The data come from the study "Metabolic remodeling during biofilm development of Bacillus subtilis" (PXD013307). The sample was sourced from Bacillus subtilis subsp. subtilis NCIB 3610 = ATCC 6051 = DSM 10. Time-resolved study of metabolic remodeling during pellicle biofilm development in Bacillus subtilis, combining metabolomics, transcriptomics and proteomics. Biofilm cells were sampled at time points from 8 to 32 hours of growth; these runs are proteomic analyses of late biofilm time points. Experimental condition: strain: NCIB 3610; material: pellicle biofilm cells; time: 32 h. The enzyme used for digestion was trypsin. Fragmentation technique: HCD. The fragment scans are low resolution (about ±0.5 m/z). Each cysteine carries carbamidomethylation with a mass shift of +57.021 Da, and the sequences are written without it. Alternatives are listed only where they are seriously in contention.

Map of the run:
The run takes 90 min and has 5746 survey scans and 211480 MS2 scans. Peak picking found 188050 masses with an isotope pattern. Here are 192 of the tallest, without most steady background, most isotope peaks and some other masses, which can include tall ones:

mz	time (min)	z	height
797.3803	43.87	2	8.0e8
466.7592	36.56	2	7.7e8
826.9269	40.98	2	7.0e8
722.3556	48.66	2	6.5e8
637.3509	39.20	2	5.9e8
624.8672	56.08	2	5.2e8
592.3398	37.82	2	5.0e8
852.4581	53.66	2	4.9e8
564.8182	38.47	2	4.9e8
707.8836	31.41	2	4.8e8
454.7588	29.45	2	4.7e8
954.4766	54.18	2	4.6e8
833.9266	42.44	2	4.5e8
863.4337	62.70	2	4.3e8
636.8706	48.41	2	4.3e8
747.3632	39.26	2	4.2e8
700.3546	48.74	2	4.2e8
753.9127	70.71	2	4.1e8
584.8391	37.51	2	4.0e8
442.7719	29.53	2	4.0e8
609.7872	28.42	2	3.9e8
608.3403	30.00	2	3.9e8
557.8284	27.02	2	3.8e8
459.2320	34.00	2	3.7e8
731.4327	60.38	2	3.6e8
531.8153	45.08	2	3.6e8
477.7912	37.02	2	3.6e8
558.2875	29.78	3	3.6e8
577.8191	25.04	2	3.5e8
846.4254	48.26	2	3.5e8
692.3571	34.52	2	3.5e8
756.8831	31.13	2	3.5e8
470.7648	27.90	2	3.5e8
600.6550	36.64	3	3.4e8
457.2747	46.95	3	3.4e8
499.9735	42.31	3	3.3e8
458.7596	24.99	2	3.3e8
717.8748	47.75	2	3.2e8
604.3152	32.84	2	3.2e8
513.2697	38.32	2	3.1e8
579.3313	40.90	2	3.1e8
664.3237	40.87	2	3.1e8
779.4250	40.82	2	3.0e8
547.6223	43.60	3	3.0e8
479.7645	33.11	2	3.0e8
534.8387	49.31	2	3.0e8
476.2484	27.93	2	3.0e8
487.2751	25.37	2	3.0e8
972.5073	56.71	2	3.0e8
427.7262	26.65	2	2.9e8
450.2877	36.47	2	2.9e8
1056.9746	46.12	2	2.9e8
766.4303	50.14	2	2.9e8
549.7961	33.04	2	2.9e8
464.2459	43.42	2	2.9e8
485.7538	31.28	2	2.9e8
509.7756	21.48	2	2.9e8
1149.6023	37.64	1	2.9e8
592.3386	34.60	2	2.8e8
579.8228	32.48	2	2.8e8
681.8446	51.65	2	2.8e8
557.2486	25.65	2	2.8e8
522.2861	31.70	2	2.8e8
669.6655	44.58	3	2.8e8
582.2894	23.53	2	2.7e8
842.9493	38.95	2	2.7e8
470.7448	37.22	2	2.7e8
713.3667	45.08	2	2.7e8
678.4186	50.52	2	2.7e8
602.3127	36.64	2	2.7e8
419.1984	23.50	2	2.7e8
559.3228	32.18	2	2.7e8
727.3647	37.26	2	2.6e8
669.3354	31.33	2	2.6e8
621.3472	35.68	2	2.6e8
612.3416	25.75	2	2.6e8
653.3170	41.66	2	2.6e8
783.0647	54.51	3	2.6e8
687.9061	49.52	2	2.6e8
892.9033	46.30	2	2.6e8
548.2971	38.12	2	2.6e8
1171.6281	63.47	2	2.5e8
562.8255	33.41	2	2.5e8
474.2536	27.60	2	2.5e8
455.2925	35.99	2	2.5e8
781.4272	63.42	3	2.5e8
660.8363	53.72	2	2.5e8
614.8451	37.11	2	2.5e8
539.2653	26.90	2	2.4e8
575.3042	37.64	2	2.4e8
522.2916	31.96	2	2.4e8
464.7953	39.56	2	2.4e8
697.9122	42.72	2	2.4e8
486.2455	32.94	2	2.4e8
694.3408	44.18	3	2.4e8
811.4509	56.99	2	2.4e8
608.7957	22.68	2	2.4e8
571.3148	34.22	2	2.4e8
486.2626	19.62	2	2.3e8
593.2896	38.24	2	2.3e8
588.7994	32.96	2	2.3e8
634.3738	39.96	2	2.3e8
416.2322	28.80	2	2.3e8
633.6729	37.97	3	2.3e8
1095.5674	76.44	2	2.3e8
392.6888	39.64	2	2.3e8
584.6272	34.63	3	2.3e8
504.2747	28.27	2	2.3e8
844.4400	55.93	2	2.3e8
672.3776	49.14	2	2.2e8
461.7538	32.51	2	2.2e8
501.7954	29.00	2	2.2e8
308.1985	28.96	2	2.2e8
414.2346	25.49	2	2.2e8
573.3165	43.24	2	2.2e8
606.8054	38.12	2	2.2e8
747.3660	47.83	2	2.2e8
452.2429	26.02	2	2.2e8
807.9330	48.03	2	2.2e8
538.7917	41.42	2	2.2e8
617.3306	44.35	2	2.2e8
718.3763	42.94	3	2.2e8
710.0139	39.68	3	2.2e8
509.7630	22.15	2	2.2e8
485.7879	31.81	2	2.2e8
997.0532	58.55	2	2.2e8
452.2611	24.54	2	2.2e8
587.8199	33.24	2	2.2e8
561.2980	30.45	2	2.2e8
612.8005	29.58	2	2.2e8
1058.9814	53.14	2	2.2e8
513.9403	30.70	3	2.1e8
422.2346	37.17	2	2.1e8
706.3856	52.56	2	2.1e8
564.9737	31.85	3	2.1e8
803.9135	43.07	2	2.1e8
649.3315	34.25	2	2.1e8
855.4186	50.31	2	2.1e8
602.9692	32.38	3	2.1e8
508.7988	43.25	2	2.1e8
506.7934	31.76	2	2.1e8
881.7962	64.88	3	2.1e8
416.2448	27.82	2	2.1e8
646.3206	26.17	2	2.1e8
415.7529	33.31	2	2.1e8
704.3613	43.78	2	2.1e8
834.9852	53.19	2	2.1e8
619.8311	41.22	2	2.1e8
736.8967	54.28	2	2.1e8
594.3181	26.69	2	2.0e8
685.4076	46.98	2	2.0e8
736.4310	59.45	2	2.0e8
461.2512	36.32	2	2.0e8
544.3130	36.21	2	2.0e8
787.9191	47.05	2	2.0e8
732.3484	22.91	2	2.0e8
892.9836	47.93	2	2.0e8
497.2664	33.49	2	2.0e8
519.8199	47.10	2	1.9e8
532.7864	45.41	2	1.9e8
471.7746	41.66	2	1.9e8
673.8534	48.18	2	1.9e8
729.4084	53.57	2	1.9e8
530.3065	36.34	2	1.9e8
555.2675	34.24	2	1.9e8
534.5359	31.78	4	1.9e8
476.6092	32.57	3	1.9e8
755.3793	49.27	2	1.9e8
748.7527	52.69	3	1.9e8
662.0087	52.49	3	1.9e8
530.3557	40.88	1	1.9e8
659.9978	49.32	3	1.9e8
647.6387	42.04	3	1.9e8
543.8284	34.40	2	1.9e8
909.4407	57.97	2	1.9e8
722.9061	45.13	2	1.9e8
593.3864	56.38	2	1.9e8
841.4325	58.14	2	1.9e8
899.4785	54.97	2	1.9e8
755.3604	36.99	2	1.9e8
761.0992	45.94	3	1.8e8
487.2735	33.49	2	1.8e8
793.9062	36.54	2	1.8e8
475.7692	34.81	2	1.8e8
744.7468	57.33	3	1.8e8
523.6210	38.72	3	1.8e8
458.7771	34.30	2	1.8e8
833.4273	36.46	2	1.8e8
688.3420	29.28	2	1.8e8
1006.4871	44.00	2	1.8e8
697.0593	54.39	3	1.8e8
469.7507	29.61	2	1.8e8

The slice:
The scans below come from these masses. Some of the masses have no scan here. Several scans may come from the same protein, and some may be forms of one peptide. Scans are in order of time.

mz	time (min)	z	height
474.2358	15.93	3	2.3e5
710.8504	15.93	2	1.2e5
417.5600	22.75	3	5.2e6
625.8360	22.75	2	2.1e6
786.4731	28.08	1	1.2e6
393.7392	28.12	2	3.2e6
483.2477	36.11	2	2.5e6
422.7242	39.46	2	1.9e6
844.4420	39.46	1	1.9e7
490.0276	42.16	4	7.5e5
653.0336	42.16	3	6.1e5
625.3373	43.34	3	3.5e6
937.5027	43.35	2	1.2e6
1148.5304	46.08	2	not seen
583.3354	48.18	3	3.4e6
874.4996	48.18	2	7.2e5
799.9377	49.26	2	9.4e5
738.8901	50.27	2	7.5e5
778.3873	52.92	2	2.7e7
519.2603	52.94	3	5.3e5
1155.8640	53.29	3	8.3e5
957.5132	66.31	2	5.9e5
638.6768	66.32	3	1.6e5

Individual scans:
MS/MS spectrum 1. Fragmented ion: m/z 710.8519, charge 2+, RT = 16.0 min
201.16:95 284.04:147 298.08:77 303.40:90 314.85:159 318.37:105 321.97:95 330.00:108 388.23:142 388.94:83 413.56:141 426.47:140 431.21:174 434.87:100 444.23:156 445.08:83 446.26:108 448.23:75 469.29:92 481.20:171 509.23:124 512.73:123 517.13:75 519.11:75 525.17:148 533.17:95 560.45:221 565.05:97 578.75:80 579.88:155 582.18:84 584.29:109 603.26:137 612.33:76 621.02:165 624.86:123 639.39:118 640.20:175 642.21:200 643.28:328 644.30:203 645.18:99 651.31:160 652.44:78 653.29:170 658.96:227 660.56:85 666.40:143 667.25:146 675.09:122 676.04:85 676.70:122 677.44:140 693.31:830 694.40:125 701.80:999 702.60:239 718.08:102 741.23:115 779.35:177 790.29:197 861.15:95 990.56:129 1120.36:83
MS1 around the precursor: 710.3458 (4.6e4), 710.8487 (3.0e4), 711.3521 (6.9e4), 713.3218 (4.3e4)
Peptide call: STLEEAHQHAAAR
Probability: 99%
Runners-up: none
Protein: Competence protein (B4122_0646, A0A162UV71)
Interpreted peaks:
mz,ion
388.23,y4
525.17,y5
653.29,y6
790.29,y7
990.56,y9
431.21,b4
517.13,b9 2+
284.04,b3-H2O
560.45,y10 2+ or b5
701.80,precursor-H2O 2+

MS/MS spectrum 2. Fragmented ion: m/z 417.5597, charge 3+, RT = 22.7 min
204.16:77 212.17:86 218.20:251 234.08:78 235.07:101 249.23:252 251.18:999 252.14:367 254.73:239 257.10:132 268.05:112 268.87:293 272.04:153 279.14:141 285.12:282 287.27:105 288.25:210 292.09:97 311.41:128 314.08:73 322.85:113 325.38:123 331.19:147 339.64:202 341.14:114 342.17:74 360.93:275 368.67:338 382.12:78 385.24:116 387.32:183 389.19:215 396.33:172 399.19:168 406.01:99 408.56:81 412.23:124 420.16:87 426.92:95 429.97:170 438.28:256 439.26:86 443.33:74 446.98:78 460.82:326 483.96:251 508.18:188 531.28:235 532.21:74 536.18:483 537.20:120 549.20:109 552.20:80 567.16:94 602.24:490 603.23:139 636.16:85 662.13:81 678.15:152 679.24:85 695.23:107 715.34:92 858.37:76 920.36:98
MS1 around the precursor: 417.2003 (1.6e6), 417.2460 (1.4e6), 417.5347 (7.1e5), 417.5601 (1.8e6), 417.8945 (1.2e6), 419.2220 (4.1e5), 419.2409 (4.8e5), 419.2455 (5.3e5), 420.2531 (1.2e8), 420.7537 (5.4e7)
Peptide call: FHGGHIAAEIAK
Probability: 99%
Runners-up: none
Protein: Bacilliredoxin reductase Bdr (bdr, P50736)
Interpreted peaks:
mz,ion
218.20,y2
331.19,y3
531.28,y5
602.24,y6
715.34,y7
426.92,y8 2+
483.96,y10 2+
552.20,y11 2+
368.67,y11 3+
285.12,b2
342.17,b3
399.19,b4
536.18,b5
325.38,b6 2+
360.93,b7 2+
396.33,b8 2+
920.36,b9
460.82,b9 2+
443.33,y4-NH3
382.12,b4-NH3
387.32,b8-H2O 2+
257.10,a2
508.18,a5 or b10-H2O 2+
532.21,y5 M+1
537.20,b5 M+1
603.23,y6 M+1

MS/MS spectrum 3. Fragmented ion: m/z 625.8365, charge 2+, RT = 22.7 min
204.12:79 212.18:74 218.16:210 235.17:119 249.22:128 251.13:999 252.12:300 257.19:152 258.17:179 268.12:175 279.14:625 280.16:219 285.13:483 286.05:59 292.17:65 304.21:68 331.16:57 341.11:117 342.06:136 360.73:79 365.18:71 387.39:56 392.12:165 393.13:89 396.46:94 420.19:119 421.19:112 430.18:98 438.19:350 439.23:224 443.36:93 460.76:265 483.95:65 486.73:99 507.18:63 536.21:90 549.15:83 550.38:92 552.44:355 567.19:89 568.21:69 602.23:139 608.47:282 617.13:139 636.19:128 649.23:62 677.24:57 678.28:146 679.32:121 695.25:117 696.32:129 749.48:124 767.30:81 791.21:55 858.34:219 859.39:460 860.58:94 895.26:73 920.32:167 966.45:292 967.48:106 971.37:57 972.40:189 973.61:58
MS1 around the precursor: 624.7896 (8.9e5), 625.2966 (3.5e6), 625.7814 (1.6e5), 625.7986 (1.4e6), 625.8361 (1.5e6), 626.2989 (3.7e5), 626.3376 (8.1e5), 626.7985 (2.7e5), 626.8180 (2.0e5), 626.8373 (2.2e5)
The same neutral mass as scan 2, at another charge and at about the same time. The peaks in common include that scan's b7 2+, b9, b9 2+, y2, y3, y6, y10 2+ and y11 2+.
Peptide call: FHGGHIAAEIAK
Probability: 99%
Runners-up: none
Protein: Bacilliredoxin reductase Bdr (bdr, P50736)
Interpreted peaks:
mz,ion
218.16,y2
331.16,y3
602.23,y6
966.45,y10
483.95,y10 2+
552.44,y11 2+
285.13,b2
342.06,b3
536.21,b5
649.23,b6
360.73,b7 2+
791.21,b8
920.32,b9
460.76,b9 2+
967.48,y10 M+1

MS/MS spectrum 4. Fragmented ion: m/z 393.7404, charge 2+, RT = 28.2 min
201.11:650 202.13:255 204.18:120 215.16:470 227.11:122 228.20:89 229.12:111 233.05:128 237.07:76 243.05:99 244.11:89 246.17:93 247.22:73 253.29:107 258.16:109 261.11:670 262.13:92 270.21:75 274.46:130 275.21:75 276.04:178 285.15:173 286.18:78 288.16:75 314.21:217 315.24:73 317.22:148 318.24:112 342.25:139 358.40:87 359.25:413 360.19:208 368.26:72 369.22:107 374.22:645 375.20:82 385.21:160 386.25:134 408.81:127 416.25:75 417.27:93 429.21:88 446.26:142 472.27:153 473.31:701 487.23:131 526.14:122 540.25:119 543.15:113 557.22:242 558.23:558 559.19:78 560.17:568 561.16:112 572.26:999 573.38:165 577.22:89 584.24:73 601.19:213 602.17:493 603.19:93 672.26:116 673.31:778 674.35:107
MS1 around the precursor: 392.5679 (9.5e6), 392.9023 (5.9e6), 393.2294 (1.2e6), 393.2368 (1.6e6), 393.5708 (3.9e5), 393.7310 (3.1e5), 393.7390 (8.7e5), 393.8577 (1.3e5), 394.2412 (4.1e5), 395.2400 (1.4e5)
Peptide call: DVVVIGGK
Probability: 99%
Runners-up: none
Protein: Bacilliredoxin reductase Bdr (bdr, P50736)
Interpreted peaks:
mz,ion
204.18,y2
261.11,y3
374.22,y4
473.31,y5
237.07,y5 2+
572.26,y6
215.16,b2
314.21,b3
375.20,y4 M+1
573.38,y6 M+1

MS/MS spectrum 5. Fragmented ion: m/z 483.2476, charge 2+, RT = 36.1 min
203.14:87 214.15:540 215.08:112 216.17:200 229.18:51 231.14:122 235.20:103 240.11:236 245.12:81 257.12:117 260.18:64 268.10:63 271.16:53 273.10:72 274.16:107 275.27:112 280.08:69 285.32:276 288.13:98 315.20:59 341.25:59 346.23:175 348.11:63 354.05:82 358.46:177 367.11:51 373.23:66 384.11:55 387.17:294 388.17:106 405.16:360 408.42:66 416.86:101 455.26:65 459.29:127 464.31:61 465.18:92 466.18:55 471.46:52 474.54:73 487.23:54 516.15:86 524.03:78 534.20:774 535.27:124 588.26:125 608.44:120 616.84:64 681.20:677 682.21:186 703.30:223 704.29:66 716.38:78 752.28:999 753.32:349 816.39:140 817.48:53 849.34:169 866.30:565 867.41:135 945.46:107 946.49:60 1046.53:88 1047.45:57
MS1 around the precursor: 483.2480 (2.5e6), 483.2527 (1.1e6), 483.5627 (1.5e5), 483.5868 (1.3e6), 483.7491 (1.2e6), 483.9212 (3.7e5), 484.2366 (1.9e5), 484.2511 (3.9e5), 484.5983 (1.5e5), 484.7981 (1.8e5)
Peptide call: VNAFEMVR
Probability: 99%
Runners-up: none
Protein: Bacilliredoxin reductase Bdr (bdr, P50736)
Interpreted peaks:
mz,ion
274.16,y2
405.16,y3
534.20,y4
681.20,y5
341.25,y5 2+
752.28,y6
866.30,y7
214.15,b2
285.32,b3
387.17,y3-H2O
516.15,y4-H2O
849.34,y7-NH3
268.10,b3-NH3
257.12,a3 or y2-NH3
388.17,y3-H2O M+1
535.27,y4 M+1
682.21,y5 M+1
753.32,y6 M+1
867.41,y7 M+1

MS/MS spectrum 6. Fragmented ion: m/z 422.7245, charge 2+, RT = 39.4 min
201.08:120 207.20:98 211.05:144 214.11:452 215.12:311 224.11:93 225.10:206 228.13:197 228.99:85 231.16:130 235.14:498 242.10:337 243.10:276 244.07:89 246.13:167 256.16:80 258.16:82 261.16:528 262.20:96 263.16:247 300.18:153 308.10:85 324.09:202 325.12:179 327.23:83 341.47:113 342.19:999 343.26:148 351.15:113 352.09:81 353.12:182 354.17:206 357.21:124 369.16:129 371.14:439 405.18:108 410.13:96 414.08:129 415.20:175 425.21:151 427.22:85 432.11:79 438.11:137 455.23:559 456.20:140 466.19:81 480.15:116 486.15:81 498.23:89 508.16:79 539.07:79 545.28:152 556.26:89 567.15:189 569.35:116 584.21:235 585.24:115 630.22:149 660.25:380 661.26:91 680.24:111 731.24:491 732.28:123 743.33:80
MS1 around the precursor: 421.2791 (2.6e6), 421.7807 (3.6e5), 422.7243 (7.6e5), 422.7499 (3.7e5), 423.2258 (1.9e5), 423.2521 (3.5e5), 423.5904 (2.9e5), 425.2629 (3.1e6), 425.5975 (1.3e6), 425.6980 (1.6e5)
Peptide call: NVQLELE
Probability: 90%
Runners-up: none
Protein: RNA-binding protein Hfq (hfq, O31796)
Interpreted peaks:
mz,ion
261.16,y2
214.11,b2
342.19,b3
455.23,b4
584.21,b5
324.09,b3-H2O
456.20,b4 M+1
585.24,b5 M+1

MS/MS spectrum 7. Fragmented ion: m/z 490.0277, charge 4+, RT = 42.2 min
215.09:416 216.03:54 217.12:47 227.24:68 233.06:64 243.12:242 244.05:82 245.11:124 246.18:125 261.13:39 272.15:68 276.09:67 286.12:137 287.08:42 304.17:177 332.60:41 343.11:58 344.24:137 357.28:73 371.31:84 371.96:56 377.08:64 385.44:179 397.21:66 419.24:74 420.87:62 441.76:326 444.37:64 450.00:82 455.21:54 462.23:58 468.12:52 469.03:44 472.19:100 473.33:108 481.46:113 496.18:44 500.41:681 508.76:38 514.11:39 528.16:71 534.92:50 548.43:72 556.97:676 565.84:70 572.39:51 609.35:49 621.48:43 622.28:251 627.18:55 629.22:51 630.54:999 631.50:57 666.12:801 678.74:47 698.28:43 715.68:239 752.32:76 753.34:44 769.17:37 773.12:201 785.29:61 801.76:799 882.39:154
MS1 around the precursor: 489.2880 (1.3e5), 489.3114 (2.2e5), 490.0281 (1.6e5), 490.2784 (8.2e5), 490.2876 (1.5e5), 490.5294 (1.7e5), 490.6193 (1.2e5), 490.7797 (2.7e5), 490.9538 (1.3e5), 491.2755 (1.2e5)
Peptide call: LEIGDVAFITENRKPVR
Probability: 99%
Runners-up: none
Protein: Bacilliredoxin reductase Bdr (bdr, P50736)
Interpreted peaks:
mz,ion
371.31,y3
385.44,y6 2+
450.00,y7 2+
500.41,y8 2+
556.97,y9 2+
630.54,y10 2+
666.12,y11 2+
715.68,y12 2+
773.12,y13 2+
801.76,y14 2+
243.12,b2
528.16,b5
698.28,b7
481.46,y4-H2O
215.09,a2

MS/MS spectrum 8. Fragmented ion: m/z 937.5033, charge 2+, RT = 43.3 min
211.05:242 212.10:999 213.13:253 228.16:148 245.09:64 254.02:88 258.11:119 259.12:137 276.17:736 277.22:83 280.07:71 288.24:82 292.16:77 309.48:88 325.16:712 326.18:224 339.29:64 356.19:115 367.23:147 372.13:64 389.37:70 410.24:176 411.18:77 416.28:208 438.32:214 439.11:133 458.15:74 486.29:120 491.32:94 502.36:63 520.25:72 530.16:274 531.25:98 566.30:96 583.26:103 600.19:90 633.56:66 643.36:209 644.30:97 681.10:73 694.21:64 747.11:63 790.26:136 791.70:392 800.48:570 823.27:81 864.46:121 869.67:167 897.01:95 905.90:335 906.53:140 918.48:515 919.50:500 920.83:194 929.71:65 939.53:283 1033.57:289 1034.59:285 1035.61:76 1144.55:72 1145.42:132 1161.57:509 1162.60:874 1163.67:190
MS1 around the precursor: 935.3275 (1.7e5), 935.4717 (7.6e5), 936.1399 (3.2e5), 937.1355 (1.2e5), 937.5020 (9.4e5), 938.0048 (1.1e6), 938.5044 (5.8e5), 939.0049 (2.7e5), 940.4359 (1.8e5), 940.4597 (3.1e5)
Peptide call: M[+15.9949]KPINIQDQFLNQIR
Probability: 99%
Runners-up: none
Protein: RNA-binding protein Hfq (hfq, O31796)
Interpreted peaks:
mz,ion
288.24,y2
416.28,y3
530.16,y4
643.36,y5
918.48,y7
1033.57,y8
1161.57,y9
276.17,b2
486.29,b4
600.19,b5
1144.55,y9-NH3
258.11,b2-H2O
259.12,b2-NH3
356.19,b3-NH3
583.26,b5-NH3
939.53,b8-NH3
458.15,a4
531.25,y4 M+1
644.30,y5 M+1

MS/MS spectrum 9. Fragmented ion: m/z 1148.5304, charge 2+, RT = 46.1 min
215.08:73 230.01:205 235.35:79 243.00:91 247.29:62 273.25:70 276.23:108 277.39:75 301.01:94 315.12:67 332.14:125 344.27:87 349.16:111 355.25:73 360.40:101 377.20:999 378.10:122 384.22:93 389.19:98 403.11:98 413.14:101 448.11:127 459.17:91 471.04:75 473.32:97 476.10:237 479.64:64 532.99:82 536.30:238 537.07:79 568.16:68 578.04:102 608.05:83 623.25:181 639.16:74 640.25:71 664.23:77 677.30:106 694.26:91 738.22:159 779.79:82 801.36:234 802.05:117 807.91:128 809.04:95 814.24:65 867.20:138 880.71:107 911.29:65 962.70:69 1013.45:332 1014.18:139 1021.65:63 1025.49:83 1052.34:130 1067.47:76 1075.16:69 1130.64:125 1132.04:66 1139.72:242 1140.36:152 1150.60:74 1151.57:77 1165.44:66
Peptide call: NDFVFAMTGYHPDHQFLEK
Probability: 99%
Runners-up: none
Protein: Bacilliredoxin reductase Bdr (bdr, P50736)
Interpreted peaks:
mz,ion
276.23,y2
389.19,y3
536.30,y4
664.23,y5
801.36,y6
1013.45,y8
1150.60,y9
802.05,y13 2+
230.01,b2
377.20,b3
476.10,b4
623.25,b5
694.26,b6
459.17,b4-NH3
677.30,b6-NH3
349.16,a3
448.11,a4
1139.72,precursor-H2O 2+
378.10,b3 M+1

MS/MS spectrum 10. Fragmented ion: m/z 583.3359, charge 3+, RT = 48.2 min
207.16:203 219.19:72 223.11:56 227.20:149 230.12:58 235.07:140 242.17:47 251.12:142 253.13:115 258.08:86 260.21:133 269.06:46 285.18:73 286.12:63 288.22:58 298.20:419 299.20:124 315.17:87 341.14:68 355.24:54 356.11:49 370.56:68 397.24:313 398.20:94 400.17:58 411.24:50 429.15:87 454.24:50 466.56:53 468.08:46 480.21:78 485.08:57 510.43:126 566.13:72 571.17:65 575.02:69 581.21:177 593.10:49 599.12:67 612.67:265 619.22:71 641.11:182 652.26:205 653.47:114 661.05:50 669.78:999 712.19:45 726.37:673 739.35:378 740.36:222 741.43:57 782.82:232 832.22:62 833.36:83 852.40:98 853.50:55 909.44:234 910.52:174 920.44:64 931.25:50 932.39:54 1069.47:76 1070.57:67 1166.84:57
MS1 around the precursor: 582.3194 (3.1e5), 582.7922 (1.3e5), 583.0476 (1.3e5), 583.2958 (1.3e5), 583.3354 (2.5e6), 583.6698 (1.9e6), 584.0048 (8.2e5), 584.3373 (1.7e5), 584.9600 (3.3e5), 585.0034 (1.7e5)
Peptide call: AIIIGGGPCGLSAAIHLK
Probability: 99%
Runners-up: none
Protein: Bacilliredoxin reductase Bdr (bdr, P50736)
Interpreted peaks:
mz,ion
260.21,y2
397.24,y3
510.43,y4
581.21,y5
652.26,y6
739.35,y7
852.40,y8
909.44,y9
1069.47,y10
612.67,y12 2+
641.11,y13 2+
669.78,y14 2+
726.37,y15 2+
782.82,y16 2+
298.20,b3
411.24,b4
468.08,b5
242.17,y2-H2O
398.20,y3 M+1
740.36,y7 M+1
853.50,y8 M+1
910.52,y9 M+1

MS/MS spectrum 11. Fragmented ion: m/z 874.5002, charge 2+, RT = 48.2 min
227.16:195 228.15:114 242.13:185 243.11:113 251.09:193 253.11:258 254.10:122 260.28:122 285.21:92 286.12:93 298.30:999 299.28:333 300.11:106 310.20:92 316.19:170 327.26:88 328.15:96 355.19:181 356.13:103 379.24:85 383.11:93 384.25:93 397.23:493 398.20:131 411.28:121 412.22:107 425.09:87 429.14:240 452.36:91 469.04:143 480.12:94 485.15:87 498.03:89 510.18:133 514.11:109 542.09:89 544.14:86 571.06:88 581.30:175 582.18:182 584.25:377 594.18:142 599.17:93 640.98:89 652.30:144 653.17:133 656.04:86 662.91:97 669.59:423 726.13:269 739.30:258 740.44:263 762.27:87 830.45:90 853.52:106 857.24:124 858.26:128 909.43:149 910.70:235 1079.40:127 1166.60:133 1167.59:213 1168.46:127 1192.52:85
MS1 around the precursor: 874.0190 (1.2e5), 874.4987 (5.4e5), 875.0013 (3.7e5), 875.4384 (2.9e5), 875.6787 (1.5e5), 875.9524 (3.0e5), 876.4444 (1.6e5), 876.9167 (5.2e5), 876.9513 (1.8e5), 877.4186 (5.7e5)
Same neutral mass as scan 10, at another charge and at about the same time. Recurring here: that scan's y3, y4, y5, y6, y7, y9, y13 2+ and y14 2+.
Peptide call: AIIIGGGPCGLSAAIHLK
Probability: 99%
Runners-up: none
Protein: Bacilliredoxin reductase Bdr (bdr, P50736)
Interpreted peaks:
mz,ion
260.28,y2
397.23,y3
510.18,y4
581.30,y5
652.30,y6
739.30,y7
909.43,y9
1166.60,y11
584.25,y11 2+
640.98,y13 2+
669.59,y14 2+
298.30,b3
411.28,b4
582.18,b7
1167.59,b13
242.13,y2-H2O
379.24,y3-H2O
398.20,y3 M+1
1168.46,b13 M+1

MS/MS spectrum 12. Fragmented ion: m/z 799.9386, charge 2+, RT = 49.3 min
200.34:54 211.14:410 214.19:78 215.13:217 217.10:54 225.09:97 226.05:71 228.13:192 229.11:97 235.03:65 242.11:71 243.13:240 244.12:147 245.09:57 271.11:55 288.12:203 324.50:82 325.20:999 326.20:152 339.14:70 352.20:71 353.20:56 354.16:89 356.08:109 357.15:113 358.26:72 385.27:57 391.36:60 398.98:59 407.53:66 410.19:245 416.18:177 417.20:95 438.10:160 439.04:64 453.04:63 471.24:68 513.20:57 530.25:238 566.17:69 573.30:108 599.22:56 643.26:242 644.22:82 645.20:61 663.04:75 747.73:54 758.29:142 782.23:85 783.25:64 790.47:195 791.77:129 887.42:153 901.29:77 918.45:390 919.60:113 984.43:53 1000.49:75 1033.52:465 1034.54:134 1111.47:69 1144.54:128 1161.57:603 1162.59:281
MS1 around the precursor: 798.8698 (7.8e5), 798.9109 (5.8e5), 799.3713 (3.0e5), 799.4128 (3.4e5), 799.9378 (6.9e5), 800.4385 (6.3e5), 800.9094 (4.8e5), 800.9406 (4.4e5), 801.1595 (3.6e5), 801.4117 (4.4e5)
Relative to scan 8, the neutral mass is about 275.13 Da lighter. Recurring here: that scan's y2, y3, y4, y5, y7, y8 and y9. Moved by the same mass: that scan's b4 to 211.14 (b2 here), b5 to 325.20 (b3 here).
Peptide call: PINIQDQFLNQIR
Probability: 99%
Runners-up: none
Protein: RNA-binding protein Hfq (hfq, O31796)
Interpreted peaks:
mz,ion
288.12,y2
416.18,y3
530.25,y4
643.26,y5
790.47,y6
918.45,y7
1033.52,y8
1161.57,y9
211.14,b2
325.20,b3
438.10,b4
566.17,b5
271.11,y2-NH3
513.20,y4-NH3
1144.54,y9-NH3
410.19,a4
439.04,b4 M+1
644.22,y5 M+1
919.60,y7 M+1
1034.54,y8 M+1
1162.59,y9 M+1

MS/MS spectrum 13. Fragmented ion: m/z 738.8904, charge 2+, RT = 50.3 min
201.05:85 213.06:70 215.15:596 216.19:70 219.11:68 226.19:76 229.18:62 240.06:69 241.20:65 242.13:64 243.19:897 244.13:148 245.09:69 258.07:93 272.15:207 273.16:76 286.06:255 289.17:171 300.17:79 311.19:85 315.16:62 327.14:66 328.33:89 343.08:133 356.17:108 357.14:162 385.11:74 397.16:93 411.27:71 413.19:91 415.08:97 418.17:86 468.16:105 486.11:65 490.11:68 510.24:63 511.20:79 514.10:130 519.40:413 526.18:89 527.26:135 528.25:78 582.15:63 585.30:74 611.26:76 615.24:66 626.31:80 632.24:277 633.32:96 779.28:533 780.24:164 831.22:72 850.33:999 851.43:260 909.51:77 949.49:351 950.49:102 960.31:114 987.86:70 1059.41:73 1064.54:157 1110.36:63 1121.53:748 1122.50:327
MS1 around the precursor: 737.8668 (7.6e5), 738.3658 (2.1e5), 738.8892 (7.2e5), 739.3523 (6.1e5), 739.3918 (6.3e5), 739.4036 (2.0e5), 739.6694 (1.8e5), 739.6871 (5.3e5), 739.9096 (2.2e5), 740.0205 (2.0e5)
Peptide call: LEIGDVAFITENR
Probability: 99%
Runners-up: none
Protein: Bacilliredoxin reductase Bdr (bdr, P50736)
Interpreted peaks:
mz,ion
289.17,y2
418.17,y3
519.40,y4
632.24,y5
779.28,y6
850.33,y7
949.49,y8
1064.54,y9
1121.53,y10
243.19,b2
356.17,b3
413.19,b4
528.25,b5
1059.41,b10
272.15,y2-NH3
615.24,y5-NH3
510.24,b5-H2O
511.20,b5-NH3
215.15,a2
328.33,a3
633.32,y5 M+1
780.24,y6 M+1
851.43,y7 M+1
950.49,y8 M+1
1122.50,y10 M+1

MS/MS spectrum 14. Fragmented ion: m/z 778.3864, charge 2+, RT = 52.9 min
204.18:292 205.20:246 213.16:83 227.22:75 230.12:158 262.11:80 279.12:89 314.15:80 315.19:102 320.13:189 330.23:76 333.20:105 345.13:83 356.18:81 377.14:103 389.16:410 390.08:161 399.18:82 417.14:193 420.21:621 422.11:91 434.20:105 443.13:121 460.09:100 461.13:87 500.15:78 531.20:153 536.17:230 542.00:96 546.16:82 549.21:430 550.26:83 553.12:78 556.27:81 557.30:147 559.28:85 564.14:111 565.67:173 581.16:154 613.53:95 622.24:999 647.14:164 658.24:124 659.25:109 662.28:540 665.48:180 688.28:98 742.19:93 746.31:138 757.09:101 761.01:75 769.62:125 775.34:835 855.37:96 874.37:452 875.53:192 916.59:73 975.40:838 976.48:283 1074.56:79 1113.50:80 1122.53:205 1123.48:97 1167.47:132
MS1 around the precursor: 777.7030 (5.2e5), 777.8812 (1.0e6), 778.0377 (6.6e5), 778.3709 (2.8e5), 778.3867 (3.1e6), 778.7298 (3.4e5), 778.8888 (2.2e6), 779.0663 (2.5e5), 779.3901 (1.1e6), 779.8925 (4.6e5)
Peptide call: GFDNFTVLLESEGK
Probability: 99%
Runners-up: none
Protein: RNA-binding protein Hfq (hfq, O31796)
Interpreted peaks:
mz,ion
204.18,y2
333.20,y3
420.21,y4
549.21,y5
662.28,y6
775.34,y7
874.37,y8
975.40,y9
1122.53,y10
320.13,b3
434.20,b4
581.16,b5
315.19,y3-H2O
531.20,y5-H2O
417.14,b4-NH3
564.14,b5-NH3
553.12,a5
769.62,precursor-H2O 2+
550.26,y5 M+1
875.53,y8 M+1
976.48,y9 M+1
1123.48,y10 M+1

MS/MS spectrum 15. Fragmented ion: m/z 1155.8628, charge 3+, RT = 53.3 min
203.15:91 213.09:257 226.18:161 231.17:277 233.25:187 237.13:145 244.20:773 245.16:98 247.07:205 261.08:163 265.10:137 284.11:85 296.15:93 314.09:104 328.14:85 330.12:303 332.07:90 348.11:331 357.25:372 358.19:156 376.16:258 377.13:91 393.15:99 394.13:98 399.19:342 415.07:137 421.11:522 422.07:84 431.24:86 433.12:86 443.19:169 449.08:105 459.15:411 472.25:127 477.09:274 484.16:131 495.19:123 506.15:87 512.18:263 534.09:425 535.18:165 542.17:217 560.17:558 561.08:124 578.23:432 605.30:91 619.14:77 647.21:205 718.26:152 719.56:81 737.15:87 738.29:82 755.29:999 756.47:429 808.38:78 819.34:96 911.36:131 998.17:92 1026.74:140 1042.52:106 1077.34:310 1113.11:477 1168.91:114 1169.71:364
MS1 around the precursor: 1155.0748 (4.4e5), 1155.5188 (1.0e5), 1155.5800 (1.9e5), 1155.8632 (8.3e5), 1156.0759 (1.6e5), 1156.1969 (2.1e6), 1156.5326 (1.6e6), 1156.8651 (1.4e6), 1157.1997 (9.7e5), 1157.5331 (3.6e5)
Peptide call: ETYTTPYCIIATGYYDHPNYMGVPGEDLPK
Probability: 90%
Runners-up: none
Protein: Bacilliredoxin reductase Bdr (bdr, P50736)
Interpreted peaks:
mz,ion
244.20,y2
357.25,y3
472.25,y4
755.29,y7
911.36,y9
1042.52,y10
998.17,y17 2+
1026.74,y18 2+
1077.34,y19 2+
231.17,b2
495.19,b4
226.18,y2-H2O
213.09,b2-H2O
376.16,b3-H2O
578.23,b5-H2O
203.15,a2
377.13,b3-H2O M+1
756.47,y7 M+1

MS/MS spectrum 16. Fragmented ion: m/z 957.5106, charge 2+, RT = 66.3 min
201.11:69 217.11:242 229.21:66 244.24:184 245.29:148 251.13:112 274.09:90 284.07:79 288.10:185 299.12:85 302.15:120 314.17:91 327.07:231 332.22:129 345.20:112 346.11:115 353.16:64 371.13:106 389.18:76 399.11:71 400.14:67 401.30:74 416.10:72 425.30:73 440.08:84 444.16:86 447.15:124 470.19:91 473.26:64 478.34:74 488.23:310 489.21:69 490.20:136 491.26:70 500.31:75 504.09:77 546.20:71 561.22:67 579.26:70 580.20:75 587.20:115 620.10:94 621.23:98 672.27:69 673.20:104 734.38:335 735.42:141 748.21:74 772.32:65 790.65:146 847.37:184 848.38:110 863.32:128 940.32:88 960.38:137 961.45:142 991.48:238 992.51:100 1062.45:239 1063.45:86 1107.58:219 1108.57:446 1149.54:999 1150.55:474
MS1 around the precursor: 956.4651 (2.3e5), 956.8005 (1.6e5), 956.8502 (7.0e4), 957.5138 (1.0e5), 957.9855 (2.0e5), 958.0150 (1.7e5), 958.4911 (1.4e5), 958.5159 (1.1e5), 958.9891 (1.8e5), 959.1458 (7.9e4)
Peptide call: ENTYVTVFLLNGFQLR
Probability: 99%
Runners-up: none
Protein: RNA-binding protein Hfq (hfq, O31796)
Interpreted peaks:
mz,ion
288.10,y2
416.10,y3
734.38,y6
847.37,y7
960.38,y8
1107.58,y9
345.20,b3
399.11,y3-NH3
546.20,y4-NH3
327.07,b3-H2O
490.20,b4-H2O
579.26,a5
735.42,y6 M+1
848.38,y7 M+1

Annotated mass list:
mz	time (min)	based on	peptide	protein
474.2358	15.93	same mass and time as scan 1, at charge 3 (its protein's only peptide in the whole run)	STLEEAHQHAAAR	Competence protein (A0A162UV71) (rests on one peptide)
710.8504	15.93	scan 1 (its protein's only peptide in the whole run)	STLEEAHQHAAAR	Competence protein (A0A162UV71) (rests on one peptide)
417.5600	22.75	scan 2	FHGGHIAAEIAK	bdr
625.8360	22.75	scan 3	FHGGHIAAEIAK	bdr
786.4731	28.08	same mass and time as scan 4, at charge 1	DVVVIGGK	bdr
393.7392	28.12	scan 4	DVVVIGGK	bdr
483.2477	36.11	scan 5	VNAFEMVR	bdr
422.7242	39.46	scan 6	NVQLELE	hfq
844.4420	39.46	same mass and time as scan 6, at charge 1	NVQLELE	hfq
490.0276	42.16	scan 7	LEIGDVAFITENRKPVR	bdr
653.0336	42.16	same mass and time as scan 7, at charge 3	LEIGDVAFITENRKPVR	bdr
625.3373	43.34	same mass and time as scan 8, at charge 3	M[+15.9949]KPINIQDQFLNQIR	hfq
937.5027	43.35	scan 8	M[+15.9949]KPINIQDQFLNQIR	hfq
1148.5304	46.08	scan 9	NDFVFAMTGYHPDHQFLEK	bdr
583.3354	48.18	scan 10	AIIIGGGPCGLSAAIHLK	bdr
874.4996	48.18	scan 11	AIIIGGGPCGLSAAIHLK	bdr
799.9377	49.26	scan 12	PINIQDQFLNQIR	hfq
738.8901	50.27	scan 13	LEIGDVAFITENR	bdr
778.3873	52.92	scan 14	GFDNFTVLLESEGK	hfq
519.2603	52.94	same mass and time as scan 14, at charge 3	GFDNFTVLLESEGK	hfq
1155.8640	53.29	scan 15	ETYTTPYCIIATGYYDHPNYMGVPGEDLPK	bdr
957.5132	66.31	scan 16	ENTYVTVFLLNGFQLR	hfq
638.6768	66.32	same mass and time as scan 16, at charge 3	ENTYVTVFLLNGFQLR	hfq

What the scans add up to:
- Scans 2, 3, 4, 5, 7, 9, 10, 11, 13 and 15: 8 peptides of Bacilliredoxin reductase Bdr (bdr, P50736). These scans cover residues 6-23, 57-73, 91-98, 115-144, 159-166, 243-261 and 309-320 of its 324 residues.
- Scans 6, 8, 12, 14 and 16: 5 peptides of RNA-binding protein Hfq (hfq, O31796). These scans cover residues 1-15, 17-32, 37-50 and 67-73 of its 73 residues.